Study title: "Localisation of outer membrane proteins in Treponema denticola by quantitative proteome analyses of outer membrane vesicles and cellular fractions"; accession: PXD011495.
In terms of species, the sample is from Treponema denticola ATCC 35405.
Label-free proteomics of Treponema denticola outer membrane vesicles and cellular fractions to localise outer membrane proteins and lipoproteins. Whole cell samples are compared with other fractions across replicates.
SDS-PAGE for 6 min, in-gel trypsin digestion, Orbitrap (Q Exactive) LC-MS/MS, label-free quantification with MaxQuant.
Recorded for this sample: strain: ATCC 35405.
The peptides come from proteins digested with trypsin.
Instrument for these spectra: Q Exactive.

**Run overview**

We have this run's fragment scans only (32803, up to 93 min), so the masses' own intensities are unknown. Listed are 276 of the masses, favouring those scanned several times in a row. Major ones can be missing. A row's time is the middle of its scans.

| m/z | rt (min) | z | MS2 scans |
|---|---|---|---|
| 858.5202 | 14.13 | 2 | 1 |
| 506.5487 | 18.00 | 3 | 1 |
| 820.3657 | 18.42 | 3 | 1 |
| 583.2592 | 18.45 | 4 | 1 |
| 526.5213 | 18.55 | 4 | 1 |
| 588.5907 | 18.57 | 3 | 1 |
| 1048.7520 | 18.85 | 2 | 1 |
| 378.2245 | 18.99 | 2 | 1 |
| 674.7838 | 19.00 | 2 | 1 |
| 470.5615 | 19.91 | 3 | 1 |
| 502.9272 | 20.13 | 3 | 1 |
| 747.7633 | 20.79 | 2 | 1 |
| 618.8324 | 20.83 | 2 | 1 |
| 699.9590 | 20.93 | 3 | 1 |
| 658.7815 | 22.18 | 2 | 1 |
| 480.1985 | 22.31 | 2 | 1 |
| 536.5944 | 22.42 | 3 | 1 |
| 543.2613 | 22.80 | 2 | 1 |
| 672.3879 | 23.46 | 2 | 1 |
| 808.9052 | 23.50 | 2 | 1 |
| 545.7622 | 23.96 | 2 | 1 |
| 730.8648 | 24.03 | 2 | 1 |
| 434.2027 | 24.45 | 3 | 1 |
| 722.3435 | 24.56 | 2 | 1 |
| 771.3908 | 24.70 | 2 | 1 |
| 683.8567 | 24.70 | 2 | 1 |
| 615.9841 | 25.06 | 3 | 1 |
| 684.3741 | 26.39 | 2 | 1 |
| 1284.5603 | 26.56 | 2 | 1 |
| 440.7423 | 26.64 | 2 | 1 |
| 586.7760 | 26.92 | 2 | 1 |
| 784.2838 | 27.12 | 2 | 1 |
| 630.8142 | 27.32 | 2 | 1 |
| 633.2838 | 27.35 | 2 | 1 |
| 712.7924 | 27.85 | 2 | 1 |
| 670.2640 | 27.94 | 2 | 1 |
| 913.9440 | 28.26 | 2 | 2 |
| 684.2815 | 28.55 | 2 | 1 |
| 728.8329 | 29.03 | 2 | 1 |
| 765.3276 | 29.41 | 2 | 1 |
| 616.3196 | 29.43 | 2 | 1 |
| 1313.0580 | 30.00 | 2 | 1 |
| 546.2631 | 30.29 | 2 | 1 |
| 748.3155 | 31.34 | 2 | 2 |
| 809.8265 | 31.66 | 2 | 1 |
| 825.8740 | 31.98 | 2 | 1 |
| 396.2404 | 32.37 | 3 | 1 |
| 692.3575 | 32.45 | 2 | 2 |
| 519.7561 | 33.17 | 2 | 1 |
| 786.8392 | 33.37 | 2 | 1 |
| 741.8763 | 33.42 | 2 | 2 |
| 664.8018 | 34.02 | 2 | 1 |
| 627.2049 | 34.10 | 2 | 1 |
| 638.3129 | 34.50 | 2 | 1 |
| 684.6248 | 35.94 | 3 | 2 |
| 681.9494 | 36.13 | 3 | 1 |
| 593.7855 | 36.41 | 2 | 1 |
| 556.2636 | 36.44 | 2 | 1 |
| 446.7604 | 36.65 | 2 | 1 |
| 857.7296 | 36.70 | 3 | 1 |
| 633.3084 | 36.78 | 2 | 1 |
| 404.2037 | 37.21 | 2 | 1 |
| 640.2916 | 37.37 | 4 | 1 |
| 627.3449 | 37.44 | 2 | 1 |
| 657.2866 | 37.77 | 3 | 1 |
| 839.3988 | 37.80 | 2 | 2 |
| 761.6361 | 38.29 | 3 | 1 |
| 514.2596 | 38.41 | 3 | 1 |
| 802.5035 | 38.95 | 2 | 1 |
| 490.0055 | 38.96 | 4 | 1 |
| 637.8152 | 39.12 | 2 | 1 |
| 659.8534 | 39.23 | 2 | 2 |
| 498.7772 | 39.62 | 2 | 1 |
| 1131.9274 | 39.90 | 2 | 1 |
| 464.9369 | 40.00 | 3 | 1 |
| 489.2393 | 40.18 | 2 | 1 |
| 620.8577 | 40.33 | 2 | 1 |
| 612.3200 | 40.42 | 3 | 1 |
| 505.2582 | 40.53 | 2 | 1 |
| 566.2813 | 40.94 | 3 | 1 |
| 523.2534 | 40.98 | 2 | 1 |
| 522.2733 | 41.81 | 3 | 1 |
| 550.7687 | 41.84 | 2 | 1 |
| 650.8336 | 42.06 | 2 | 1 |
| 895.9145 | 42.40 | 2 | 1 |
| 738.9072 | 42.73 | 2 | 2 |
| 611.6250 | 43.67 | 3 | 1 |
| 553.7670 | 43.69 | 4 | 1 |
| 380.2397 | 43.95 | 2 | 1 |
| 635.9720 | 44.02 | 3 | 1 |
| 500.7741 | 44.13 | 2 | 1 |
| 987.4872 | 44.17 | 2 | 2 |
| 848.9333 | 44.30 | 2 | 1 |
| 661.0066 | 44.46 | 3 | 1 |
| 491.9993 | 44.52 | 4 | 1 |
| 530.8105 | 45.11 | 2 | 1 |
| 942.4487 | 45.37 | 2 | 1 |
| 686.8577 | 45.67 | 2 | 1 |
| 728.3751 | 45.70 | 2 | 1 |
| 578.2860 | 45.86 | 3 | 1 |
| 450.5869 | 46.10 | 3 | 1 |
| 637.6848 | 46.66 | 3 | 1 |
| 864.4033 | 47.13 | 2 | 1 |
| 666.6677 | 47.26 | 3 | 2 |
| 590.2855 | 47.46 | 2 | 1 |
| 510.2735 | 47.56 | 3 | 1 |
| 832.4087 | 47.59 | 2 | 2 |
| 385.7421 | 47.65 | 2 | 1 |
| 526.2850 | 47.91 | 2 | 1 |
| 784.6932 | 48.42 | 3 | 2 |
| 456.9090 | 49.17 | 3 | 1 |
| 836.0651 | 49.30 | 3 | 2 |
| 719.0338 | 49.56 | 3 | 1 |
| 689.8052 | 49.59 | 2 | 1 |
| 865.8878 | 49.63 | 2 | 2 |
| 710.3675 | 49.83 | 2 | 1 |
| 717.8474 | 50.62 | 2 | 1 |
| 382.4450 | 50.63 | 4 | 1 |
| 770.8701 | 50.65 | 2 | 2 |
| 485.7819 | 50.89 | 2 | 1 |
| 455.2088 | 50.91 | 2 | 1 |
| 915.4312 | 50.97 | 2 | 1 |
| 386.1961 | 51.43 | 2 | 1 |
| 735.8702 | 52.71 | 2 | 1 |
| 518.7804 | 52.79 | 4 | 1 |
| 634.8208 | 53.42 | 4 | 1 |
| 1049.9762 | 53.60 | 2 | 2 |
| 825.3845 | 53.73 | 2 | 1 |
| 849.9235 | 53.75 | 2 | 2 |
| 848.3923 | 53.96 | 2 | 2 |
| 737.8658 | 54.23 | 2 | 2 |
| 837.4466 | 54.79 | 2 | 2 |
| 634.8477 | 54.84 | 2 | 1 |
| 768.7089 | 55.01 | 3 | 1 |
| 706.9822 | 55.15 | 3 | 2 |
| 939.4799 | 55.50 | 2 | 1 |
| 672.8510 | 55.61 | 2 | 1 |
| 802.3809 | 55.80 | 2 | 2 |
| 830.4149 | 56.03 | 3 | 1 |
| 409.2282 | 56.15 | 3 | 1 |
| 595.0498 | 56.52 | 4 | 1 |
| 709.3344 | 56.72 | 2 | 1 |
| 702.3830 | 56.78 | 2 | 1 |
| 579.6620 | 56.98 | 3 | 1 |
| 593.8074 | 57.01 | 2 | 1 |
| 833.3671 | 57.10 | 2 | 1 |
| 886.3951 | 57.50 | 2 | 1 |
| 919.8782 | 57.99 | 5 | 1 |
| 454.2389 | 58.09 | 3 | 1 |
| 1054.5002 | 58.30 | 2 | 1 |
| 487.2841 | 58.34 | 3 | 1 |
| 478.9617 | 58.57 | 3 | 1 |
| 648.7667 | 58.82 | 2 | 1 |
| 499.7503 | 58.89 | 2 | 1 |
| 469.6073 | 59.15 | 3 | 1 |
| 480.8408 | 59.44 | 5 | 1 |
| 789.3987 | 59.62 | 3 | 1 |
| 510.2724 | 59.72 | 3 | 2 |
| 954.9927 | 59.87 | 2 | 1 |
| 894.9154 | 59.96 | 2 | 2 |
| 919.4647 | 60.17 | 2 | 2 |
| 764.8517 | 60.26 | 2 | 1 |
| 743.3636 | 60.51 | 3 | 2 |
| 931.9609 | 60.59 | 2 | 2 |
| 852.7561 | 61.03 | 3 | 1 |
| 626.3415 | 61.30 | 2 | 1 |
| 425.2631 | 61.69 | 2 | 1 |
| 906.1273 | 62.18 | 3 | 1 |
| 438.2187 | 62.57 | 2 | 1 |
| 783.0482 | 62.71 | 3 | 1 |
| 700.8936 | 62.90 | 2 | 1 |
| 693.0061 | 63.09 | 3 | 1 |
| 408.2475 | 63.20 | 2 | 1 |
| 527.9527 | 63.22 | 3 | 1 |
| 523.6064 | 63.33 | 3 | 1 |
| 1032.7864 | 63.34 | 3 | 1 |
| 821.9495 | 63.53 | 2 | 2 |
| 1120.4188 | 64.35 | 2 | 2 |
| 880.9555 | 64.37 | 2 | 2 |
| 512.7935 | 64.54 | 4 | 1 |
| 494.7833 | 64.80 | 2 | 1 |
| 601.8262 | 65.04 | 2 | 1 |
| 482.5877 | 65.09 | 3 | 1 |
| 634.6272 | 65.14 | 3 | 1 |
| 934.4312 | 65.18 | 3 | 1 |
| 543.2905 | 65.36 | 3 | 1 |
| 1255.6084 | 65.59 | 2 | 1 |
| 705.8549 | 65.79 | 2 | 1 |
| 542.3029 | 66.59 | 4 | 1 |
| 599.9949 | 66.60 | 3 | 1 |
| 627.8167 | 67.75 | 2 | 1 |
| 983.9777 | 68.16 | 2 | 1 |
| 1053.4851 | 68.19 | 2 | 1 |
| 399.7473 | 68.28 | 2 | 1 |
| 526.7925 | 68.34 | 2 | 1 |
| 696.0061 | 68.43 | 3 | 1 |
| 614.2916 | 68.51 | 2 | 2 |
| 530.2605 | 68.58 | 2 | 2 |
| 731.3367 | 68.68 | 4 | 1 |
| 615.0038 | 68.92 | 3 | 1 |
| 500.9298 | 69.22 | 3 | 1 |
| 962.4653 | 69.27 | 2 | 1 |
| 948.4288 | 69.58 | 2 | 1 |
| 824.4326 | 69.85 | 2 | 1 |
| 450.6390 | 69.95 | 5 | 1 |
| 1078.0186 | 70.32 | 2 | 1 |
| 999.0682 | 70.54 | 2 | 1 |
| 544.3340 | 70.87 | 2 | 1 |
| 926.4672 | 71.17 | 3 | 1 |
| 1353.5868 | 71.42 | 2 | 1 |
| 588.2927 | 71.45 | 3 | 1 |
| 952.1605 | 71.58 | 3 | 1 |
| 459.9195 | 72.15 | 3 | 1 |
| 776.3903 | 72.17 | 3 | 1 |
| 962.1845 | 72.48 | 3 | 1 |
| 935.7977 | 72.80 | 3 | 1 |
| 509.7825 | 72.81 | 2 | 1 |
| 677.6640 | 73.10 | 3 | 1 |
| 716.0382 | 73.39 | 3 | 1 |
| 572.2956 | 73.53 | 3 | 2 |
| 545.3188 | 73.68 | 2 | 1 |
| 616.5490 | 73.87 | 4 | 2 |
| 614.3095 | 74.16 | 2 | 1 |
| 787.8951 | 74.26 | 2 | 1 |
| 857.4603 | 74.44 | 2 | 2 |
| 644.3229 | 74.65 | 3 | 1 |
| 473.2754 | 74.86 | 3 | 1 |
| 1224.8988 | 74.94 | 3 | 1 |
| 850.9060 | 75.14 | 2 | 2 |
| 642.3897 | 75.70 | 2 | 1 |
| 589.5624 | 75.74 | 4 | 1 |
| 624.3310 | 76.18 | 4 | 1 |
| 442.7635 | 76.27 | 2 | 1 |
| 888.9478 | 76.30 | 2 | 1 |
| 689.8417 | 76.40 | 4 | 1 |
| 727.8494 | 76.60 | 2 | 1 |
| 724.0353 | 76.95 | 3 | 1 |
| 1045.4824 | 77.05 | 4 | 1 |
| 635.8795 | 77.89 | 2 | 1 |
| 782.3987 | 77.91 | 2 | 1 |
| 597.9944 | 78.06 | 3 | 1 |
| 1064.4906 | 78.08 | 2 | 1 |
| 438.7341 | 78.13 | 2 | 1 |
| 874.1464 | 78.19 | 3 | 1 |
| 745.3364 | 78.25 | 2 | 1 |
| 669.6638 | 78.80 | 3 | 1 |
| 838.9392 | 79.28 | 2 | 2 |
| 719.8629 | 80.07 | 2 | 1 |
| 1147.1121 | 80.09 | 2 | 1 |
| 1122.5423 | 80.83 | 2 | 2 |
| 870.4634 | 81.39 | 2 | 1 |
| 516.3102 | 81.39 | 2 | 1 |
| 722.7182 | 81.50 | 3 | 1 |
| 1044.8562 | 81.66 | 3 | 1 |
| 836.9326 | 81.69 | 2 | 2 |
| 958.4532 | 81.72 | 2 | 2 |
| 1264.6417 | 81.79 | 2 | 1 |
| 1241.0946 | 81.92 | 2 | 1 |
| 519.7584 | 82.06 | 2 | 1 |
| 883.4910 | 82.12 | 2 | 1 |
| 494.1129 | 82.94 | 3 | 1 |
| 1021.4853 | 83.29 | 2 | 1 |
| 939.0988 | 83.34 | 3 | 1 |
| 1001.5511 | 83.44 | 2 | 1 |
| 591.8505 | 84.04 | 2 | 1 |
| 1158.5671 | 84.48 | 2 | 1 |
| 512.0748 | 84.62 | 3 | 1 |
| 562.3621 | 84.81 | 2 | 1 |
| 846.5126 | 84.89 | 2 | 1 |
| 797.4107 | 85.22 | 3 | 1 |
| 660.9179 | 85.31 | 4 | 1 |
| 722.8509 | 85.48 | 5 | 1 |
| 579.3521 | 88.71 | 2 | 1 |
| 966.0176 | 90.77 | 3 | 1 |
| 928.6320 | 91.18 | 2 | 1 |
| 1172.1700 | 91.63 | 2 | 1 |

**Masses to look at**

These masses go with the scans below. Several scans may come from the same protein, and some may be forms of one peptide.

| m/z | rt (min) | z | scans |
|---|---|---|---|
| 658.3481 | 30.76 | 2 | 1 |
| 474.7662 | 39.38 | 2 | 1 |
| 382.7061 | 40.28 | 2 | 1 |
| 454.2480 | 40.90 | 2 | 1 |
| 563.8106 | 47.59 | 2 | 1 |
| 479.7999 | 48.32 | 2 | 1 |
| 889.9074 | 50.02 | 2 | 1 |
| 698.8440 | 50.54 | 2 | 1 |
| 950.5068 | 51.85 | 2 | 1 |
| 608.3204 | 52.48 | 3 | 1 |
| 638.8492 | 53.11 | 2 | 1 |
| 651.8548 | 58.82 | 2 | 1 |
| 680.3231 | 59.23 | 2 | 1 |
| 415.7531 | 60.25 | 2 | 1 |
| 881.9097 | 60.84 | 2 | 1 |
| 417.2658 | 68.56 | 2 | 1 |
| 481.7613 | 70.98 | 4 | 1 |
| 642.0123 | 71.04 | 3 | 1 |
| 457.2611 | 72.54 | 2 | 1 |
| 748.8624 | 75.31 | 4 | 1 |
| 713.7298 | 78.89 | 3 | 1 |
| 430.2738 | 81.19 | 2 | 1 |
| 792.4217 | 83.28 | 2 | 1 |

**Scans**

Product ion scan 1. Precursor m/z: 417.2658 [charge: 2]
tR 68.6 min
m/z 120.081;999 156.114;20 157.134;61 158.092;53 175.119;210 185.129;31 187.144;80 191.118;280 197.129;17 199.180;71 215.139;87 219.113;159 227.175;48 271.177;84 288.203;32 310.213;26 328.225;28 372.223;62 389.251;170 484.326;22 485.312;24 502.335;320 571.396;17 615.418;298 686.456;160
Top candidate: FAIITLR (99%)
Source protein: Outer membrane protein assembly factor BamA (TDE_2601, Q73JH4)
Peak assignments: 120.081 (immonium F), 502.335 (y4), 615.418 (y5), 191.118 (a2), 175.119 (y1), 389.251 (y3), 686.456 (y6), 219.113 (b2), 215.139 (internal-IT), 271.177 (y2-NH3), 187.144 (internal-IT-CO), 199.180 (internal-II-CO), 372.223 (y3-NH3), 157.134 (internal-AI-CO), 158.092 (y1-NH3), 227.175 (internal-II), 288.203 (y2), 185.129 (internal-AI), 328.225 (internal-IIT), 310.213 (internal-IIT-H2O), 485.312 (y4-NH3), 484.326 (y4-H2O), 197.129 (internal-IT-H2O)

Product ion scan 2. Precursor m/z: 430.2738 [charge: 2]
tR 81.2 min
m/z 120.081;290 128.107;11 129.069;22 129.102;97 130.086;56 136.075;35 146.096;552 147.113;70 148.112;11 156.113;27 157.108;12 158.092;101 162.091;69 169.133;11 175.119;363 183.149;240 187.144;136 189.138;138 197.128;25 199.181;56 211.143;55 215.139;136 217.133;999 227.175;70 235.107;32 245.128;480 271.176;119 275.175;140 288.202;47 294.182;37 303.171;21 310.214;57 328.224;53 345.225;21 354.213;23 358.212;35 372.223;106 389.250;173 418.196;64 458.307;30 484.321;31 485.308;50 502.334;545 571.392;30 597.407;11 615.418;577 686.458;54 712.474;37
Against scan 1, this peptide measures about 26.02 Da heavier. The peaks in common include that scan's y1, y2, y3, y4, y5 and y6. Moved by the same mass: scan 1's b2 to 245.128.
Top candidate: (+26.02)-FAIITLR (85%)
Source protein: Outer membrane protein assembly factor BamA (TDE_2601, Q73JH4)
Peak assignments: 217.133 (a2), 615.418 (y5), 146.096 (a1), 502.334 (y4), 245.128 (b2), 175.119 (y1), 120.081 (immonium F), 389.250 (y3), 215.139 (internal-IT), 187.144 (internal-IT-CO), 271.176 (y2-NH3), 372.223 (y3-NH3), 158.092 (y1-NH3), 227.175 (internal-II), 310.214 (internal-IIT-H2O), 199.181 (internal-II-CO), 686.458 (y6), 328.224 (internal-IIT), 485.308 (y4-NH3), 288.202 (y2), 358.212 (b3), 484.321 (y4-H2O), 197.128 (internal-IT-H2O), 157.108 (y1-H2O), 597.407 (y5-H2O)

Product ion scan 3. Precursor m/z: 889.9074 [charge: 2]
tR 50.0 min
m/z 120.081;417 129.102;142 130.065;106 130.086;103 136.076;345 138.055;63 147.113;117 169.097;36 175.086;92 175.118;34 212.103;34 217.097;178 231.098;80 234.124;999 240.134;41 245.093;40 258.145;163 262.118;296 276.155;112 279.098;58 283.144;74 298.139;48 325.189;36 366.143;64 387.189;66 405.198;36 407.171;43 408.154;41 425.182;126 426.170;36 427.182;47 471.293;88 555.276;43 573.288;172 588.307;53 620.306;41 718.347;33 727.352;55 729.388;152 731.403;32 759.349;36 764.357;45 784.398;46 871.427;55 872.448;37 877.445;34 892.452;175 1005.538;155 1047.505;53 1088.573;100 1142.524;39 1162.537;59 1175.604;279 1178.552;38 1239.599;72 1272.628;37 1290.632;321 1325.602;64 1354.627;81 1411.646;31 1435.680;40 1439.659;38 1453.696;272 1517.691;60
Top candidate: NFYDSM(+15.99)LYRPAEEK (99%)
Source protein: Outer membrane protein assembly factor BamA (TDE_2601, Q73JH4)
Peak assignments: 234.124 (a2), 120.081 (immonium F), 136.076 (immonium Y), 1290.632 (y11-CH4SO), 262.118 (b2), 1175.604 (y10-CH4SO), 1453.696 (y12-CH4SO), 892.452 (y7), 573.288 (y5), 258.145 (y2-H2O), 1005.538 (y8), 729.388 (y6), 129.102 (y1-H2O), 425.182 (b3), 147.113 (y1), 276.155 (y2), 130.086 (y1-NH3), 1088.573 (y9-CH4SO), 1354.627 (y11), 1239.599 (y10), 387.189 (y3-H2O), 1517.691 (y12), 279.098 (internal-YD), 727.352 (y12-CH4SO^2), 588.307 (y10-CH4SO^2), 298.139 (internal-PAE), 427.182 (internal-PAEE), 407.171 (b3-H2O), 555.276 (y5-H2O), 620.306 (y10^2), 408.154 (b3-NH3), 245.093 (b2-NH3), 1142.524 (b9-CH4SO), 1439.659 (b12-CH4SO), 169.097 (internal-PA), 405.198 (y3), 759.349 (y12^2)

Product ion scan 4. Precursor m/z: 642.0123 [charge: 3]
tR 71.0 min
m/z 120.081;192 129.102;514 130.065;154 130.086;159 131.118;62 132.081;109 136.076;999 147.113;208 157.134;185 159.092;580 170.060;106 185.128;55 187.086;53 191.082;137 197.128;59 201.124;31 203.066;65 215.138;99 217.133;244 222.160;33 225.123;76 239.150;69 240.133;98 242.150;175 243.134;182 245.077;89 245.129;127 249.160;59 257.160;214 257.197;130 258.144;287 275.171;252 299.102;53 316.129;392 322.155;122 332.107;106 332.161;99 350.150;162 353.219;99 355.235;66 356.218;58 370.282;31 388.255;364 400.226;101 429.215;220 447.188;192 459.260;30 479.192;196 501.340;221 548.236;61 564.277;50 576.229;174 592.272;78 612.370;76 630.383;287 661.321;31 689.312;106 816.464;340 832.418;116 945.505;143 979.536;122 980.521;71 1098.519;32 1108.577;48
Top candidate: KKPFSDELYWEILQK (99%)
Source protein: Outer membrane protein assembly factor BamA (TDE_2601, Q73JH4)
Peak assignments: 136.076 (immonium Y), 159.092 (immonium W), 129.102 (b2^2), 316.129 (internal-WE), 388.255 (y3), 816.464 (y6), 258.144 (y2-NH3), 630.383 (y5), 275.171 (y2), 217.133 (internal-PF-CO), 501.340 (y4), 429.215 (internal-WEI), 257.160 (y2-H2O), 147.113 (y1), 479.192 (internal-YWE), 447.188 (internal-PFSD), 120.081 (immonium F), 243.134 (internal-EL), 242.150 (internal-LQ), 576.229 (internal-PFSDE), 350.150 (internal-YW), 130.086 (y1-NH3), 945.505 (b8), 257.197 (b2), 245.129 (internal-PF), 322.155 (internal-YW-CO), 832.418 (b7), 689.312 (internal-PFSDEL), 332.107 (internal-SDE), 400.226 (y6-NH3^2), 332.161 (internal-PFS), 215.138 (internal-EL-CO), 245.077 (internal-DE), 225.123 (internal-EL-H2O), 612.370 (y5-H2O), 355.235 (internal-ILQ), 203.066 (internal-SD), 356.218 (internal-EIL), 1108.577 (b9)

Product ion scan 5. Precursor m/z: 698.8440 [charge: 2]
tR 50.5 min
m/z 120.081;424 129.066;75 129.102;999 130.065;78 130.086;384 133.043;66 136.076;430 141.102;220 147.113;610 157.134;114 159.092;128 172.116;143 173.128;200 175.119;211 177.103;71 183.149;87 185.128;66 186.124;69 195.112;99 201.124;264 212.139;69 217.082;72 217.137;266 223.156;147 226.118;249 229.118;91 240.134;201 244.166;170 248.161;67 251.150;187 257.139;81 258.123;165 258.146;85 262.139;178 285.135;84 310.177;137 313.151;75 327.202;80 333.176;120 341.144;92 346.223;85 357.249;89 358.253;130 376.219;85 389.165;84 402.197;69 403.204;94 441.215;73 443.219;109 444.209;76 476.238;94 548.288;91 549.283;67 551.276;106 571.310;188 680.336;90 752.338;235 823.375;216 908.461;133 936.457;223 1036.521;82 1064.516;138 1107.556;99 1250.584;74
Top candidate: GFFREDALQADK (85%)
Source protein: Outer membrane protein assembly factor BamA (TDE_2601, Q73JH4)
Peak assignments: 129.102 (y1-H2O), 147.113 (y1), 120.081 (immonium F), 130.086 (y1-NH3), 752.338 (b6), 936.457 (b8), 823.375 (b7), 262.139 (y2), 1064.516 (b9), 908.461 (a8), 333.176 (y3), 1036.521 (a9), 444.209 (y4-NH3), 1250.584 (b11), 177.103 (a2)

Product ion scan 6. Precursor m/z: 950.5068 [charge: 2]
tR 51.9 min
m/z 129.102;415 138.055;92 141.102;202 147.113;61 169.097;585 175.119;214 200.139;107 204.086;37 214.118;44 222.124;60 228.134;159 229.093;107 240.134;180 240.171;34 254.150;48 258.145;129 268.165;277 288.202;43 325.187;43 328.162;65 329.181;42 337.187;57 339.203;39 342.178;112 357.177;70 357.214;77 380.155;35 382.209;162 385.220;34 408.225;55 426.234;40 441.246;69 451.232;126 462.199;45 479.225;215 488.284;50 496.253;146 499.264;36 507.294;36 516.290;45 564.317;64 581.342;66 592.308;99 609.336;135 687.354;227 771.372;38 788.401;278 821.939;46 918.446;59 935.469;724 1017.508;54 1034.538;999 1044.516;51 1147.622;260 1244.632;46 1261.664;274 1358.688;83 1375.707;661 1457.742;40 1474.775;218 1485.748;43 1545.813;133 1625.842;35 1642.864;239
Top candidate: EKPAVNNIVFTGNNNIR (99%)
Source protein: Outer membrane protein assembly factor BamA (TDE_2601, Q73JH4)
Peak assignments: 1034.538 (y9), 935.469 (y8), 1375.707 (y12), 169.097 (internal-PA), 788.401 (y7), 268.165 (internal-PAV), 1261.664 (y11), 1147.622 (y10), 1642.864 (y15), 687.354 (y6), 1474.775 (y13), 175.119 (y1), 141.102 (internal-PA-CO), 240.134 (b2-H2O), 382.209 (internal-PAVN), 228.134 (internal-NI), 496.253 (internal-PAVNN), 609.336 (internal-PAVNNI), 1545.813 (y14), 258.145 (b2), 342.178 (internal-NNI), 229.093 (internal-NN), 200.139 (internal-NI-CO), 1358.688 (y12-NH3), 441.246 (internal-VNNI), 328.162 (internal-VNN), 918.446 (y8-NH3), 337.187 (b3-H2O), 408.225 (b4-H2O), 1017.508 (y9-NH3), 821.939 (y15^2), 1244.632 (y11-NH3), 516.290 (y4), 214.118 (internal-VN), 288.202 (y2), 1457.742 (y13-NH3), 426.234 (b4), 771.372 (y7-NH3), 507.294 (b5-H2O), 499.264 (y4-NH3), 1625.842 (y15-NH3), 385.220 (y3-NH3)

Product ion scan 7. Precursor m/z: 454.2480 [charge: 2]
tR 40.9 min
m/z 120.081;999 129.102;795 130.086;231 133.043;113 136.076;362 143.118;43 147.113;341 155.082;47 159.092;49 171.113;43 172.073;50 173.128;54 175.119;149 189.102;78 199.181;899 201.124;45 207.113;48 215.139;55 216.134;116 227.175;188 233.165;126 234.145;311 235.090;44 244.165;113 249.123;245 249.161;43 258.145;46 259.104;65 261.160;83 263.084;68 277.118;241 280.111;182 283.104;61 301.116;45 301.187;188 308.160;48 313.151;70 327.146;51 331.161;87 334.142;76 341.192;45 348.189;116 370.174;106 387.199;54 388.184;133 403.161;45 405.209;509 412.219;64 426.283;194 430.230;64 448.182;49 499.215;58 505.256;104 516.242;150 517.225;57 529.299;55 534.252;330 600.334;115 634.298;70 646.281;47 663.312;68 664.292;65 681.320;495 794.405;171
Top candidate: ILFEGNSK (99%)
Source protein: Outer membrane protein assembly factor BamA (TDE_2601, Q73JH4)
Peak assignments: 120.081 (immonium F), 199.181 (a2), 129.102 (y1-H2O), 405.209 (y4), 681.320 (y6), 147.113 (y1), 534.252 (y5), 234.145 (y2), 249.123 (internal-FE-CO), 277.118 (internal-FE), 130.086 (y1-NH3), 227.175 (b2), 794.405 (y7), 516.242 (y5-H2O), 388.184 (y4-NH3), 233.165 (internal-LF-CO), 348.189 (y3), 216.134 (y2-H2O), 331.161 (y3-NH3), 261.160 (internal-LF), 334.142 (internal-FEG), 663.312 (y6-H2O), 664.292 (y6-NH3), 259.104 (internal-GNS), 283.104 (internal-EGN-H2O), 517.225 (y5-NH3), 387.199 (y4-H2O), 172.073 (internal-GN), 448.182 (internal-FEGN), 301.116 (internal-EGN)

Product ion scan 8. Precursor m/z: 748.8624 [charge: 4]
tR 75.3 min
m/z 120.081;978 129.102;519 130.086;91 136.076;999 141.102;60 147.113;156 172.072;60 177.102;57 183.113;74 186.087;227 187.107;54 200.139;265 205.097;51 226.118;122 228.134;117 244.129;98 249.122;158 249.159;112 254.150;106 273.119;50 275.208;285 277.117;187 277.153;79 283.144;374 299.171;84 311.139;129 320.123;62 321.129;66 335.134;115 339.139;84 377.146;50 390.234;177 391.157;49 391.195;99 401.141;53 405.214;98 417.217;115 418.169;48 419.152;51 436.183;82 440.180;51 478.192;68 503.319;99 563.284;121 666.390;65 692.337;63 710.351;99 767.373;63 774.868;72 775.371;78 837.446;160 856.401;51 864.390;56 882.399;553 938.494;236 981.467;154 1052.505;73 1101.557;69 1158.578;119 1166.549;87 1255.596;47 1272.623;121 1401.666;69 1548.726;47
Top candidate: KFETGFGDVANLYFENGYTGNYIDKK picked at isotope +2 (99%)
Source protein: Outer membrane protein assembly factor BamA (TDE_2601, Q73JH4)
Peak assignments: 136.076 (immonium Y), 120.081 (immonium F), 882.399 (b8), 129.102 (y1-H2O), 283.144 (internal-YF-CO), 275.208 (y2), 200.139 (internal-NL-CO), 938.494 (y8), 186.087 (internal-AN), 277.117 (internal-FE), 390.234 (y3), 837.446 (y7), 249.122 (internal-FE-CO), 147.113 (y1), 981.467 (b9), 311.139 (internal-YF), 563.284 (b5), 1272.623 (y11), 1158.578 (y10), 228.134 (internal-NL), 335.134 (internal-NGY), 249.159 (internal-LY-CO), 391.195 (internal-NLY), 503.319 (y4), 710.351 (b6), 244.129 (internal-DK), 405.214 (b3), 130.086 (y1-NH3), 1166.549 (b11), 299.171 (internal-ANL), 436.183 (internal-NGYT), 277.153 (internal-LY), 775.371 (y13^2+i), 1052.505 (b10), 774.868 (y13^2), 1401.666 (y12), 1101.557 (y9), 692.337 (b6-H2O), 767.373 (b7), 320.123 (internal-FGD), 172.072 (internal-NG), 177.102 (internal-GF-CO), 864.390 (b8-H2O), 187.107 (y3-NH3^2), 440.180 (internal-YFE), 856.401 (y14^2), 205.097 (internal-GF), 377.146 (internal-GFGD), 273.119 (internal-TGN), 1255.596 (y11-NH3), 1548.726 (y13)

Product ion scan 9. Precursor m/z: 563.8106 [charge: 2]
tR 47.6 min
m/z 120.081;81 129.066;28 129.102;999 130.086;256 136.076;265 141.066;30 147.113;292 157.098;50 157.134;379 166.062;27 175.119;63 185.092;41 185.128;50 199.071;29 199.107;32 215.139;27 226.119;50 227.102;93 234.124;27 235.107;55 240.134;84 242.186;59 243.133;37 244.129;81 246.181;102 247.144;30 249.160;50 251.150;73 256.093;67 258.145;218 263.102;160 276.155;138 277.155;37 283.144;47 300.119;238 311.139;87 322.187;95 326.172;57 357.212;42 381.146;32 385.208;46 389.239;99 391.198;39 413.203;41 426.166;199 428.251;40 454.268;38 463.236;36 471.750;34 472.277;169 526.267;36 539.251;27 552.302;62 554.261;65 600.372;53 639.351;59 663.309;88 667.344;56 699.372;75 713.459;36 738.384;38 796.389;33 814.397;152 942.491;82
Top candidate: ALKDFYIEK (99%)
Source protein: Outer membrane protein assembly factor BamA (TDE_2601, Q73JH4)
Peak assignments: 129.102 (y1-H2O), 157.134 (a2), 147.113 (y1), 136.076 (immonium Y), 130.086 (y1-NH3), 258.145 (y2-H2O), 426.166 (internal-DFY), 814.397 (y6), 276.155 (y2), 389.239 (y3), 942.491 (y7), 120.081 (immonium F), 699.372 (y5), 554.261 (internal-KDFY), 552.302 (y4), 185.128 (b2), 357.212 (internal-LKD), 428.251 (b4), 391.198 (internal-KDF), 738.384 (b6), 463.236 (y7-NH3^2), 471.750 (y7^2), 796.389 (y6-H2O), 539.251 (internal-DFYI)

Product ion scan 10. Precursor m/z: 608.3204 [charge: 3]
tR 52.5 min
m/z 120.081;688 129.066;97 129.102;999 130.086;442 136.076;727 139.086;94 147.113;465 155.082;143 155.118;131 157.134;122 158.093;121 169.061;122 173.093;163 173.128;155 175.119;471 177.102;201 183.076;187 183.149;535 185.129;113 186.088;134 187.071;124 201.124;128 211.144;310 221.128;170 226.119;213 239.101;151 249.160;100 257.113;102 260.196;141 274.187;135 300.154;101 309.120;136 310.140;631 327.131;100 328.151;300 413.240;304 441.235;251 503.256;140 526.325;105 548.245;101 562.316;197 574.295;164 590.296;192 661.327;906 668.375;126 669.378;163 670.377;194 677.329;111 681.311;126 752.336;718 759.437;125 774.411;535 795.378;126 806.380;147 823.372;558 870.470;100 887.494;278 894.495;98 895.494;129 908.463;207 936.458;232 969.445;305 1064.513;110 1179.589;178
Compared with scan 5, this peptide measures about 426.27 Da heavier. The peaks in common include that scan's b6, b7, b8, b9 and y1. Moved by the same mass: that scan's y3 to 759.437 (y7 here).
Top candidate: GFFREDALQADKNAIK (90%)
Source protein: Outer membrane protein assembly factor BamA (TDE_2601, Q73JH4)
Peak assignments: 129.102 (y1-H2O), 752.336 (b6), 120.081 (immonium F), 823.372 (b7), 147.113 (y1), 130.086 (y1-NH3), 887.494 (y8), 936.458 (b8), 908.463 (a8), 177.102 (a2), 260.196 (y2), 795.378 (a7), 759.437 (y7), 1064.513 (b9), 548.245 (internal-FRED), 300.154 (internal-DAL), 870.470 (y8-NH3)

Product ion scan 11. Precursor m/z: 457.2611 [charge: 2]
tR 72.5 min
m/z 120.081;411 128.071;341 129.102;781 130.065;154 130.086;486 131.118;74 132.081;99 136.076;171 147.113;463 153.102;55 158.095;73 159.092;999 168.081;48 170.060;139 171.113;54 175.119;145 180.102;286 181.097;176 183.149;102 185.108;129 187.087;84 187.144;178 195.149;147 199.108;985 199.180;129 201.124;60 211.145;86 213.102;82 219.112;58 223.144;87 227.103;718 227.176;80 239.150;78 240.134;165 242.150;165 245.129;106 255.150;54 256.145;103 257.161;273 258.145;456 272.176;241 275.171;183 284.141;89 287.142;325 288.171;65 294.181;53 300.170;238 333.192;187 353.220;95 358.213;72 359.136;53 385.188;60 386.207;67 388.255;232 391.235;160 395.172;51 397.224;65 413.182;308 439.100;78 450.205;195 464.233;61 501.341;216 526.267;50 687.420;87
Top candidate: (+26.02)-EAWLLQK (90%)
Source protein: Outer membrane protein assembly factor BamA (TDE_2601, Q73JH4)
Peak assignments: 159.092 (immonium W), 199.108 (a2), 129.102 (y1-H2O), 227.103 (b2), 130.086 (y1-NH3), 147.113 (y1), 258.145 (y2-NH3), 128.071 (a1), 413.182 (b3), 257.161 (y2-H2O), 272.176 (internal-WL-CO), 300.170 (internal-WL), 388.255 (y3), 501.341 (y4), 275.171 (y2), 242.150 (internal-LQ), 199.180 (internal-LL-CO), 687.420 (y5), 227.176 (internal-LL), 385.188 (a3), 395.172 (b3-H2O), 526.267 (b4)

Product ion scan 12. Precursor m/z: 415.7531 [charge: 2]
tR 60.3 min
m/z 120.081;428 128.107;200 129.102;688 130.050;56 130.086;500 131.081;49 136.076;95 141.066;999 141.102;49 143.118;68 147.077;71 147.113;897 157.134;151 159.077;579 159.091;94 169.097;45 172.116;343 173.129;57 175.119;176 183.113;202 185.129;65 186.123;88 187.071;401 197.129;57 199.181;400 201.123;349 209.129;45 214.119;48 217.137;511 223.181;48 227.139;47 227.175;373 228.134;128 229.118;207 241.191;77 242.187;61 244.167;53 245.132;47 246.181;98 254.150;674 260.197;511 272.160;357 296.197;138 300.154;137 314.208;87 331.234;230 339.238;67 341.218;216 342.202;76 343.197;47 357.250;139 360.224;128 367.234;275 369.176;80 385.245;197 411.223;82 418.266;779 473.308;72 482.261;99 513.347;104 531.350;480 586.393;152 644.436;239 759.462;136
Top candidate: ADLLSAIK (99%)
Source protein: Outer membrane protein assembly factor BamA (TDE_2601, Q73JH4)
Peak assignments: 147.113 (y1), 418.266 (y4), 129.102 (y1-H2O), 159.077 (a2), 260.197 (y2), 130.086 (y1-NH3), 531.350 (y5), 187.071 (b2), 199.181 (internal-LL-CO), 227.175 (internal-LL), 272.160 (a3), 201.123 (y4-NH3^2), 644.436 (y6), 331.234 (y3), 229.118 (internal-DL), 385.245 (internal-LLSA), 157.134 (internal-AI-CO), 300.154 (b3), 759.462 (y7), 482.261 (b5-H2O), 314.208 (y3-NH3), 342.202 (internal-DLL), 185.129 (internal-AI), 242.187 (y2-H2O)

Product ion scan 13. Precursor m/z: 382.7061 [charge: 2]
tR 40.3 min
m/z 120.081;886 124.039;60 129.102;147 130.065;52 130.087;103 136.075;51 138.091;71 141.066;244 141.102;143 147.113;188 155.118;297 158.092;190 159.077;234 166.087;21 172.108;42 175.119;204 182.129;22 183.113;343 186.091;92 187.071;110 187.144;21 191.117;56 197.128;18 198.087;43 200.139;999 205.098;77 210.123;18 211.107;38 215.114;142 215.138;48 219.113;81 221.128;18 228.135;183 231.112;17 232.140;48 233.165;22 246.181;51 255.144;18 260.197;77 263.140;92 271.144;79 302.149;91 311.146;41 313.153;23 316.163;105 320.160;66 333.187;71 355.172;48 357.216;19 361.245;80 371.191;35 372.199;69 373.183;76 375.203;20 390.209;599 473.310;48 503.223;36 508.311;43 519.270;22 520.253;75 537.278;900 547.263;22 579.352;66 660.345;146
Top candidate: NLFGTGR (99%)
Source protein: Outer membrane protein assembly factor BamA (TDE_2601, Q73JH4)
Peak assignments: 200.139 (a2), 537.278 (y5), 120.081 (immonium F), 390.209 (y4), 141.066 (internal-GT-H2O), 159.077 (internal-GT), 175.119 (y1), 158.092 (y1-NH3), 228.135 (b2), 215.114 (y2-NH3), 316.163 (y3-NH3), 205.098 (internal-FG), 373.183 (y4-NH3), 520.253 (y5-NH3), 333.187 (y3), 372.199 (y4-H2O), 232.140 (y2), 211.107 (b2-NH3), 519.270 (y5-H2O), 375.203 (b3), 210.123 (b2-H2O)

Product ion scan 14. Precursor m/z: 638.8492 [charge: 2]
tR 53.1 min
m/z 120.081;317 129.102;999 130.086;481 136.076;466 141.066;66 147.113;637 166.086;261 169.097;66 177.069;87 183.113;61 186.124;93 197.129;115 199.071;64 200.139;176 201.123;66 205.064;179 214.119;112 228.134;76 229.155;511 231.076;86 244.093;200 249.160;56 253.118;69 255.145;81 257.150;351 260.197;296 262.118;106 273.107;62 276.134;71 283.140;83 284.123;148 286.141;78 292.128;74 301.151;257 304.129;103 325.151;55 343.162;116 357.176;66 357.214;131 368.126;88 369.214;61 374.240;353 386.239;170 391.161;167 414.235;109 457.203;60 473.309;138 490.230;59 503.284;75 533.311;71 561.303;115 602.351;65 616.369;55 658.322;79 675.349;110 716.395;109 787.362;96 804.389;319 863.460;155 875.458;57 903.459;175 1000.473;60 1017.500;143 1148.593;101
Top candidate: KGDIFNEVNIK (99%)
Source protein: Outer membrane protein assembly factor BamA (TDE_2601, Q73JH4)
Peak assignments: 129.102 (y1-H2O), 147.113 (y1), 130.086 (y1-NH3), 374.240 (y3), 804.389 (b7), 120.081 (immonium F), 260.197 (y2), 301.151 (b3), 244.093 (internal-NE), 200.139 (internal-NI-CO), 903.459 (b8), 386.239 (a4), 391.161 (internal-FNE), 863.460 (y7), 284.123 (b3-NH3), 1017.500 (b9), 473.309 (y4), 357.214 (y3-NH3), 343.162 (internal-NEV), 561.303 (b5), 214.119 (internal-VN), 675.349 (b6), 716.395 (y6), 414.235 (b4), 262.118 (internal-FN), 1148.593 (y10), 787.362 (b7-NH3), 186.124 (b2), 283.140 (b3-H2O), 658.322 (b6-NH3), 286.141 (internal-GDI), 228.134 (internal-NI), 533.311 (a5), 169.097 (b2-NH3), 602.351 (y5), 1000.473 (b9-NH3), 457.203 (internal-NEVN), 490.230 (internal-DIFN), 875.458 (a8), 325.151 (internal-NEV-H2O)

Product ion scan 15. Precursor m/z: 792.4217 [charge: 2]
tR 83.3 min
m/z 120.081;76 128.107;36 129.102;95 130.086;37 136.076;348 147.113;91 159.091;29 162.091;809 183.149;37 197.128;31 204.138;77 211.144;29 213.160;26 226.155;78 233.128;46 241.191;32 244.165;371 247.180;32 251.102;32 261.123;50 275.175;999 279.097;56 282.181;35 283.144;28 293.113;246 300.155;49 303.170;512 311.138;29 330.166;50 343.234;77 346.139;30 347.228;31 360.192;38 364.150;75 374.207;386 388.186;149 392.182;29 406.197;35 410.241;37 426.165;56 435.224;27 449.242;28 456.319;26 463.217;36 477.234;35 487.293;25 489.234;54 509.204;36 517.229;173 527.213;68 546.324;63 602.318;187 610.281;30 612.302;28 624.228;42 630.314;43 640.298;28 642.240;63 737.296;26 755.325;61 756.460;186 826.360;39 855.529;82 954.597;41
Top candidate: (+26.02)-IYALDYFTDIVPK (90%)
Source protein: Outer membrane protein assembly factor BamA (TDE_2601, Q73JH4)
Peak assignments: 275.175 (a2), 303.170 (b2), 374.207 (b3), 244.165 (y2), 136.076 (immonium Y), 602.318 (b5), 129.102 (y1-H2O), 147.113 (y1), 226.155 (y2-H2O), 343.234 (y3), 120.081 (immonium F), 364.150 (internal-FTD), 527.213 (internal-DYFT), 279.097 (internal-DY), 426.165 (internal-DYF), 330.166 (internal-TDI), 300.155 (internal-ALD), 130.086 (y1-NH3), 463.217 (internal-YALD), 477.234 (internal-FTDI), 251.102 (internal-DY-CO), 197.128 (internal-VP), 346.139 (internal-FTD-H2O), 311.138 (internal-YF), 392.182 (internal-LDY), 283.144 (internal-YF-CO), 213.160 (internal-IV), 456.319 (y4), 487.293 (b4)

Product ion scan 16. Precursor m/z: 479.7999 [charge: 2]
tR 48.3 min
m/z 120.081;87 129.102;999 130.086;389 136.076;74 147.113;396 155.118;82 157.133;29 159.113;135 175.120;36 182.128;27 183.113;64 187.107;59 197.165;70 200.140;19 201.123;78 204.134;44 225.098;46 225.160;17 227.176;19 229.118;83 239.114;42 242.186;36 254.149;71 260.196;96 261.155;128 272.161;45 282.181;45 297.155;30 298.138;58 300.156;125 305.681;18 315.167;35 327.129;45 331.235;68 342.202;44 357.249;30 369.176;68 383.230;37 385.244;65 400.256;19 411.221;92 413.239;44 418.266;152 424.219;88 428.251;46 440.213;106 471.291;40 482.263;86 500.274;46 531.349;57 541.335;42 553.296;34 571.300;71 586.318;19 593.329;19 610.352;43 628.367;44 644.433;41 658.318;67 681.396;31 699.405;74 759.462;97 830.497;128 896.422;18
Compared with scan 12, this peptide measures about 128.09 Da heavier. The peaks in common include scan 12's y1, y2, y3, y4, y5, y6 and y7. Shifted by that mass: scan 12's b2 to 315.167 (b3 here), b3 to 428.251 (b4 here).
Top candidate: KADLLSAIK (99%)
Source protein: Outer membrane protein assembly factor BamA (TDE_2601, Q73JH4)
Peak assignments: 129.102 (y1-H2O), 147.113 (y1), 130.086 (y1-NH3), 418.266 (y4), 830.497 (y8), 300.156 (internal-ADL), 759.462 (y7), 260.196 (y2), 411.221 (b4-NH3), 229.118 (internal-DL), 201.123 (y4-NH3^2), 699.405 (b7), 254.149 (internal-LSA-H2O), 331.235 (y3), 385.244 (internal-LLSA), 183.113 (b2-NH3), 298.138 (b3-NH3), 531.349 (y5), 428.251 (b4), 272.161 (internal-LSA), 628.367 (b6), 413.239 (internal-ADLL), 342.202 (internal-DLL), 610.352 (b6-H2O), 541.335 (b5), 644.433 (y6), 471.291 (p-NH3^2), 242.186 (y2-H2O), 315.167 (b3), 681.396 (b7-H2O), 297.155 (b3-H2O), 182.128 (b2-H2O), 400.256 (y4-H2O), 200.140 (b2), 227.176 (internal-LL), 305.681 (b6-H2O^2)

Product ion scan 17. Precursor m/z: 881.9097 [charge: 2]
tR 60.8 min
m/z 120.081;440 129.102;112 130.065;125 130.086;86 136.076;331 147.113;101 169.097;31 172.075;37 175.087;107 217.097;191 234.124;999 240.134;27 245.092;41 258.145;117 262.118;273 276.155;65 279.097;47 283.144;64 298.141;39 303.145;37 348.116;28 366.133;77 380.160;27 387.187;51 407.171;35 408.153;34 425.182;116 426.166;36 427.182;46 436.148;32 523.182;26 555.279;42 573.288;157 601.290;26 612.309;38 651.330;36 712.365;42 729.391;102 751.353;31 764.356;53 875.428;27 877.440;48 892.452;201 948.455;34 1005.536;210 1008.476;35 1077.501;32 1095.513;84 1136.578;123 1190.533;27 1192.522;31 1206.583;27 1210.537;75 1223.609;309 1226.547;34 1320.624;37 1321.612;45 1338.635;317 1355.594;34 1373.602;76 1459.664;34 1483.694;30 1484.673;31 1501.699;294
Against scan 3, this peptide measures about 16.00 Da lighter. The peaks in common include scan 3's b2, b3, y1, y2, y5, y6, y7 and y8. Shifted by that mass, divided by the ion's charge: that scan's y10 to 1223.609, y10^2 to 612.309, y11 to 1338.635, y12 to 1501.699, y12^2 to 751.353.
Top candidate: NFYDSMLYRPAEEK (99%)
Source protein: Outer membrane protein assembly factor BamA (TDE_2601, Q73JH4)
Peak assignments: 234.124 (a2), 120.081 (immonium F), 136.076 (immonium Y), 1338.635 (y11), 1223.609 (y10), 1501.699 (y12), 262.118 (b2), 1005.536 (y8), 892.452 (y7), 573.288 (y5), 1136.578 (y9), 258.145 (y2-H2O), 425.182 (b3), 129.102 (y1-H2O), 729.391 (y6), 147.113 (y1), 130.086 (y1-NH3), 276.155 (y2), 387.187 (y3-H2O), 279.097 (internal-YD), 427.182 (internal-PAEE), 1321.612 (y11-NH3), 555.279 (y5-H2O), 712.365 (y6-NH3), 245.092 (b2-NH3), 298.141 (internal-PAE), 612.309 (y10^2), 1320.624 (y11-H2O), 426.166 (internal-FYD), 407.171 (b3-H2O), 408.153 (b3-NH3), 1484.673 (y12-NH3), 751.353 (y12^2), 169.097 (internal-PA), 1483.694 (y12-H2O), 1190.533 (b9), 875.428 (y7-NH3), 1206.583 (y10-NH3), 523.182 (b4-NH3)

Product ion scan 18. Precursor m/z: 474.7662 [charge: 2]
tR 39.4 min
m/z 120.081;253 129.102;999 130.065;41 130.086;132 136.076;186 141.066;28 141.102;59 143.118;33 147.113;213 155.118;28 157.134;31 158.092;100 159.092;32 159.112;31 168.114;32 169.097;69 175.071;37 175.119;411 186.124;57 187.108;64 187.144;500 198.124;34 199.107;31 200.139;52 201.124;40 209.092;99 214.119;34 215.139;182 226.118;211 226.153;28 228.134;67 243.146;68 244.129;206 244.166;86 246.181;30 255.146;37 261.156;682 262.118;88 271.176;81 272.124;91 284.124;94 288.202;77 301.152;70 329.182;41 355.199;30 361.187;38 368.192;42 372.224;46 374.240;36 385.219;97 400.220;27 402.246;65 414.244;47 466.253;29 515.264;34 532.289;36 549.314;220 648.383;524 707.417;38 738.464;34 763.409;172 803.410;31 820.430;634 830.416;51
Top candidate: KGDVFNLR (99%)
Source protein: Outer membrane protein assembly factor BamA (TDE_2601, Q73JH4)
Peak assignments: 820.430 (y7), 648.383 (y5), 175.119 (y1), 120.081 (immonium F), 549.314 (y4), 763.409 (y6), 158.092 (y1-NH3), 385.219 (y3-NH3), 284.124 (b3-NH3), 272.124 (internal-GDV), 271.176 (y2-NH3), 288.202 (y2), 301.152 (b3), 169.097 (b2-NH3), 402.246 (y3), 186.124 (b2), 372.224 (a4), 361.187 (internal-VFN), 532.289 (y4-NH3), 168.114 (b2-H2O), 803.410 (y7-NH3), 466.253 (p-NH3^2), 400.220 (b4)

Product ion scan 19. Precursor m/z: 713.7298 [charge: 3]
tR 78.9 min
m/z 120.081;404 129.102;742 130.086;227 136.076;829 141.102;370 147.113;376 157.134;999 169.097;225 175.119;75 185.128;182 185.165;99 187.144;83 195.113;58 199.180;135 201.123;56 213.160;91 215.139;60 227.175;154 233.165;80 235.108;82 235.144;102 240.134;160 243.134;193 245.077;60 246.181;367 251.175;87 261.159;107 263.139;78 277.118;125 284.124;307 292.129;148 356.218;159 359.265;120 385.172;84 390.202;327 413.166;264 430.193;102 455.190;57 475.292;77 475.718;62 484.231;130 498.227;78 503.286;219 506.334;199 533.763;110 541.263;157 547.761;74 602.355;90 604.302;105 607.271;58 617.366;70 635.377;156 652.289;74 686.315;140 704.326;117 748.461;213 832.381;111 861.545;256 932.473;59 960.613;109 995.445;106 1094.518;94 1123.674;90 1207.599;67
Top candidate: AIPADEKYQYVLLEFIVK (99%)
Source protein: Outer membrane protein assembly factor BamA (TDE_2601, Q73JH4)
Peak assignments: 157.134 (a2), 136.076 (immonium Y), 129.102 (y1-H2O), 120.081 (immonium F), 147.113 (y1), 141.102 (internal-PA-CO), 246.181 (y2), 390.202 (internal-LEF), 284.124 (internal-PAD), 413.166 (internal-PADE), 861.545 (y7), 130.086 (y1-NH3), 169.097 (internal-PA), 503.286 (internal-LLEF), 748.461 (y6), 506.334 (y4), 243.134 (internal-LE), 185.128 (b2), 356.218 (internal-LLE), 541.263 (internal-PADEK), 635.377 (y5), 227.175 (internal-LL), 292.129 (internal-YQ), 199.180 (internal-LL-CO), 277.118 (internal-EF), 359.265 (y3), 704.326 (internal-PADEKY), 960.613 (y8), 261.159 (internal-FI), 235.144 (internal-YV-CO), 185.165 (internal-VL-CO), 213.160 (internal-VL), 1123.674 (y9), 233.165 (internal-FI-CO), 263.139 (internal-YV), 617.366 (y5-H2O), 245.077 (internal-DE), 215.139 (internal-LE-CO), 455.190 (internal-YQY)

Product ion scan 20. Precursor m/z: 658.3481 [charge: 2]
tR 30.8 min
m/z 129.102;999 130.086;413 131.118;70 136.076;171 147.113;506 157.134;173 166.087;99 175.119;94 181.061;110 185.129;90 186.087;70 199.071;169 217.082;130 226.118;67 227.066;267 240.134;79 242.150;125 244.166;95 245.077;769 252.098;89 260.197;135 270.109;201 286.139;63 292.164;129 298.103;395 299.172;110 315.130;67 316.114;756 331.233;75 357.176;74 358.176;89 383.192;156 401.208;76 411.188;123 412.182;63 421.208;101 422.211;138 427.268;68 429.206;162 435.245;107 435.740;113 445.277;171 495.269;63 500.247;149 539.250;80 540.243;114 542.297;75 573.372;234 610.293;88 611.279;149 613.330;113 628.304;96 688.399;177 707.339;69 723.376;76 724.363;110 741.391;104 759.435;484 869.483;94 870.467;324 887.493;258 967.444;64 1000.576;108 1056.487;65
Compared with scan 10, this peptide measures about 507.26 Da lighter. Shared peaks include that scan's y1, y2, y7 and y8. Moved by the same mass: scan 10's b6 to 245.077 (b2 here), b7 to 316.114 (b3 here).
Top candidate: EDALQADKNAIK (99%)
Source protein: Outer membrane protein assembly factor BamA (TDE_2601, Q73JH4)
Peak assignments: 129.102 (y1-H2O), 245.077 (b2), 316.114 (b3), 147.113 (y1), 759.435 (y7), 130.086 (y1-NH3), 298.103 (b3-H2O), 870.467 (y8-NH3), 227.066 (b2-H2O), 887.493 (y8), 573.372 (y5), 688.399 (y6), 157.134 (internal-AL-CO), 445.277 (y4), 429.206 (internal-ADKN), 260.197 (y2), 217.082 (a2), 242.150 (internal-LQ), 411.188 (b4-H2O), 435.740 (y8-NH3^2), 299.172 (internal-NAI), 1000.576 (y9), 435.245 (y8-H2O^2), 869.483 (y8-H2O), 185.129 (internal-AL), 539.250 (b5-H2O), 331.233 (y3), 186.087 (internal-NA), 427.268 (y4-H2O), 315.130 (internal-QAD), 1056.487 (b10), 967.444 (b9-H2O)

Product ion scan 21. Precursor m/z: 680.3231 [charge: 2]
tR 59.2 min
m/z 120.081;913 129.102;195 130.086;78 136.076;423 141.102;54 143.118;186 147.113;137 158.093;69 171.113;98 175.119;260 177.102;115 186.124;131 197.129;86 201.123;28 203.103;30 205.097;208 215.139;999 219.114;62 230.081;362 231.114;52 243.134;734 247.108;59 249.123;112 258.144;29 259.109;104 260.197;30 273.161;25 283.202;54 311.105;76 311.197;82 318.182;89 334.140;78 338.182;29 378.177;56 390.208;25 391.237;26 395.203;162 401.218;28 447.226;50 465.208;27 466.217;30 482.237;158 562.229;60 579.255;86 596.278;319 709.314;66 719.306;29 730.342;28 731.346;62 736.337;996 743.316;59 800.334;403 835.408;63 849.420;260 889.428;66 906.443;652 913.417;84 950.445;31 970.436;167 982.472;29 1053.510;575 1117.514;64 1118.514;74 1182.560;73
Top candidate: LEFGLGM(+15.99)NSGYR (99%)
Source protein: Outer membrane protein assembly factor BamA (TDE_2601, Q73JH4)
Peak assignments: 215.139 (a2), 736.337 (y7-CH4SO), 120.081 (immonium F), 243.134 (b2), 906.443 (y9-CH4SO), 1053.510 (y10-CH4SO), 136.076 (immonium Y), 800.334 (y7), 596.278 (y5), 175.119 (y1), 849.420 (y8-CH4SO), 205.097 (internal-FG), 143.118 (internal-GL-CO), 970.436 (y9), 395.203 (y3), 482.237 (y4), 177.102 (internal-FG-CO), 171.113 (internal-GL), 318.182 (internal-FGL), 579.255 (y5-NH3), 913.417 (y8), 334.140 (internal-EFG), 1118.514 (y10+i), 1182.560 (y11-CH4SO), 158.093 (y1-NH3), 1117.514 (y10), 743.316 (y6), 378.177 (y3-NH3), 447.226 (b4), 338.182 (y2), 465.208 (y4-NH3), 390.208 (b3)

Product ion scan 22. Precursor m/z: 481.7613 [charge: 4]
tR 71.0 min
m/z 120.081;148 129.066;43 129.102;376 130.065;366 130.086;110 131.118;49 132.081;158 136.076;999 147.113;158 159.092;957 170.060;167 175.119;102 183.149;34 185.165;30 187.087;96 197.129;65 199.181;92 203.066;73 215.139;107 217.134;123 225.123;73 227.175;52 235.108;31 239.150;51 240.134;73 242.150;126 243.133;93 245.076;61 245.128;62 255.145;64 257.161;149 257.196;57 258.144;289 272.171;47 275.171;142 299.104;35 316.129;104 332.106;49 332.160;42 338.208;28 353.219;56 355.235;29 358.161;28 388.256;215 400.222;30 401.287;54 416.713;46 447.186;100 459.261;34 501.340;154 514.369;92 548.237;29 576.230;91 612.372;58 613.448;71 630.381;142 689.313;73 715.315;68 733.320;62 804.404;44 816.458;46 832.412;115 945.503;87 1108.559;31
The same neutral mass as scan 4, at another charge and at about the same time. Recurring here: scan 4's b8, b9, y1, y2, y3, y4, y5 and y6.
Top candidate: KKPFSDELYWEILQK (99%)
Source protein: Outer membrane protein assembly factor BamA (TDE_2601, Q73JH4)
Peak assignments: 136.076 (immonium Y), 159.092 (immonium W), 129.102 (b2^2), 258.144 (y2-NH3), 388.256 (y3), 147.113 (y1), 501.340 (y4), 257.161 (y2-H2O), 120.081 (immonium F), 275.171 (y2), 630.381 (y5), 242.150 (internal-LQ), 217.134 (internal-PF-CO), 832.412 (b7), 130.086 (y1-NH3), 215.139 (internal-EL-CO), 316.129 (internal-WE), 447.186 (internal-PFSD), 243.133 (internal-EL), 199.181 (internal-IL-CO), 576.230 (internal-PFSDE), 945.503 (b8), 689.313 (internal-PFSDEL), 203.066 (internal-SD), 225.123 (internal-EL-H2O), 245.128 (internal-PF), 245.076 (internal-DE), 612.372 (y5-H2O), 257.196 (b2), 227.175 (internal-IL), 332.106 (internal-SDE), 416.713 (b7^2), 816.458 (y6), 332.160 (internal-PFS), 235.108 (internal-FS), 1108.559 (b9), 400.222 (y6-NH3^2), 355.235 (internal-ILQ), 358.161 (internal-DEL)

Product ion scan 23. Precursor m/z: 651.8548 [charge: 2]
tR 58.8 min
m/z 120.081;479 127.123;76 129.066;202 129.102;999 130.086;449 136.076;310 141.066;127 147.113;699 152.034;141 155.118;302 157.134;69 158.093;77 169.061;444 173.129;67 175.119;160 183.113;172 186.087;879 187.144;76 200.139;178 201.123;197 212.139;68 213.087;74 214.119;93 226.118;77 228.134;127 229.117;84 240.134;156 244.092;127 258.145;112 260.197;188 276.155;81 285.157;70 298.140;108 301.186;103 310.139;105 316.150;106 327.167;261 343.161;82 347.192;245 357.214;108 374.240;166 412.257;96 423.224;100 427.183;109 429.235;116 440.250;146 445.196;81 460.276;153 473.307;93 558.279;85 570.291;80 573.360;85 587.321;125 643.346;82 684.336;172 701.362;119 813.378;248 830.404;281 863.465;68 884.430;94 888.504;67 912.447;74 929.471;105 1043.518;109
Relative to scan 14, this peptide measures about 26.01 Da heavier. Recurring here: that scan's y1, y2, y3, y4 and y7. Moved by the same mass: scan 14's b2 to 212.139, b3 to 327.167, b4 to 440.250, b5 to 587.321, b6 to 701.362.
Top candidate: (+26.02)-KGDIFNEVNIK (90%)
Source protein: Outer membrane protein assembly factor BamA (TDE_2601, Q73JH4)
Peak assignments: 129.102 (y1-H2O), 147.113 (y1), 120.081 (immonium F), 130.086 (y1-NH3), 155.118 (b1), 830.404 (b7), 327.167 (b3), 813.378 (b7-NH3), 201.123 (internal-DI-CO), 260.197 (y2), 200.139 (internal-NI-CO), 684.336 (b6-NH3), 374.240 (y3), 440.250 (b4), 228.134 (internal-NI), 244.092 (internal-NE), 587.321 (b5), 701.362 (b6), 1043.518 (b9), 357.214 (y3-NH3), 929.471 (b8), 310.139 (b3-NH3), 423.224 (b4-NH3), 412.257 (a4), 214.119 (internal-VN), 473.307 (y4), 229.117 (internal-DI), 343.161 (internal-NEV), 643.346 (p-NH3^2), 570.291 (b5-NH3), 127.123 (a1), 912.447 (b8-NH3), 285.157 (b5-H2O^2), 863.465 (y7), 212.139 (b2)

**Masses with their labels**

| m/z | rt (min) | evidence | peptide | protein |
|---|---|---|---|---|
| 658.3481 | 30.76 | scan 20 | EDALQADKNAIK | Outer membrane protein assembly factor BamA (Q73JH4) |
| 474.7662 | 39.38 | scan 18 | KGDVFNLR | Outer membrane protein assembly factor BamA (Q73JH4) |
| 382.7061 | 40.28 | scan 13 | NLFGTGR | Outer membrane protein assembly factor BamA (Q73JH4) |
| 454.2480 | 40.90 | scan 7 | ILFEGNSK | Outer membrane protein assembly factor BamA (Q73JH4) |
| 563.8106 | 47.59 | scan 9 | ALKDFYIEK | Outer membrane protein assembly factor BamA (Q73JH4) |
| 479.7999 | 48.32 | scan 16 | KADLLSAIK | Outer membrane protein assembly factor BamA (Q73JH4) |
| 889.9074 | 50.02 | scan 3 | NFYDSM(+15.99)LYRPAEEK | Outer membrane protein assembly factor BamA (Q73JH4) |
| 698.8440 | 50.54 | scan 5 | GFFREDALQADK | Outer membrane protein assembly factor BamA (Q73JH4) |
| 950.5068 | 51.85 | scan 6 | EKPAVNNIVFTGNNNIR | Outer membrane protein assembly factor BamA (Q73JH4) |
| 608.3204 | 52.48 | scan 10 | GFFREDALQADKNAIK | Outer membrane protein assembly factor BamA (Q73JH4) |
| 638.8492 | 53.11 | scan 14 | KGDIFNEVNIK | Outer membrane protein assembly factor BamA (Q73JH4) |
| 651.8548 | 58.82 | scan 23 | (+26.02)-KGDIFNEVNIK | Outer membrane protein assembly factor BamA (Q73JH4) |
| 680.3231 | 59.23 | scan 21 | LEFGLGM(+15.99)NSGYR | Outer membrane protein assembly factor BamA (Q73JH4) |
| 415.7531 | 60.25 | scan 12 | ADLLSAIK | Outer membrane protein assembly factor BamA (Q73JH4) |
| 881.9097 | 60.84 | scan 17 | NFYDSMLYRPAEEK | Outer membrane protein assembly factor BamA (Q73JH4) |
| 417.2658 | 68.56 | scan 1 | FAIITLR | Outer membrane protein assembly factor BamA (Q73JH4) |
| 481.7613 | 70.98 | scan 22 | KKPFSDELYWEILQK | Outer membrane protein assembly factor BamA (Q73JH4) |
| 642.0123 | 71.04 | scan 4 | KKPFSDELYWEILQK | Outer membrane protein assembly factor BamA (Q73JH4) |
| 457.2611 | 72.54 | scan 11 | (+26.02)-EAWLLQK | Outer membrane protein assembly factor BamA (Q73JH4) |
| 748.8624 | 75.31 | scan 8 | KFETGFGDVANLYFENGYTGNYIDKK picked at isotope +2 | Outer membrane protein assembly factor BamA (Q73JH4) |
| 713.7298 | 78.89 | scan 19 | AIPADEKYQYVLLEFIVK | Outer membrane protein assembly factor BamA (Q73JH4) |
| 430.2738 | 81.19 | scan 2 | (+26.02)-FAIITLR | Outer membrane protein assembly factor BamA (Q73JH4) |
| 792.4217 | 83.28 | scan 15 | (+26.02)-IYALDYFTDIVPK | Outer membrane protein assembly factor BamA (Q73JH4) |

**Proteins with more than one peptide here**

- Scans 1, 2, 3, 4, 5, 6, 7, 8, 9, 10, 11, 12, 13, 14, 15, 16, 17, 18, 19, 20, 21, 22 and 23: 19 peptides of Outer membrane protein assembly factor BamA (TDE_2601, Q73JH4). These scans cover residues 57-128, 131-141, 146-154, 191-198, 212-234, 303-336, 463-469, 551-562, 567-573 and 583-596 of its 818 residues.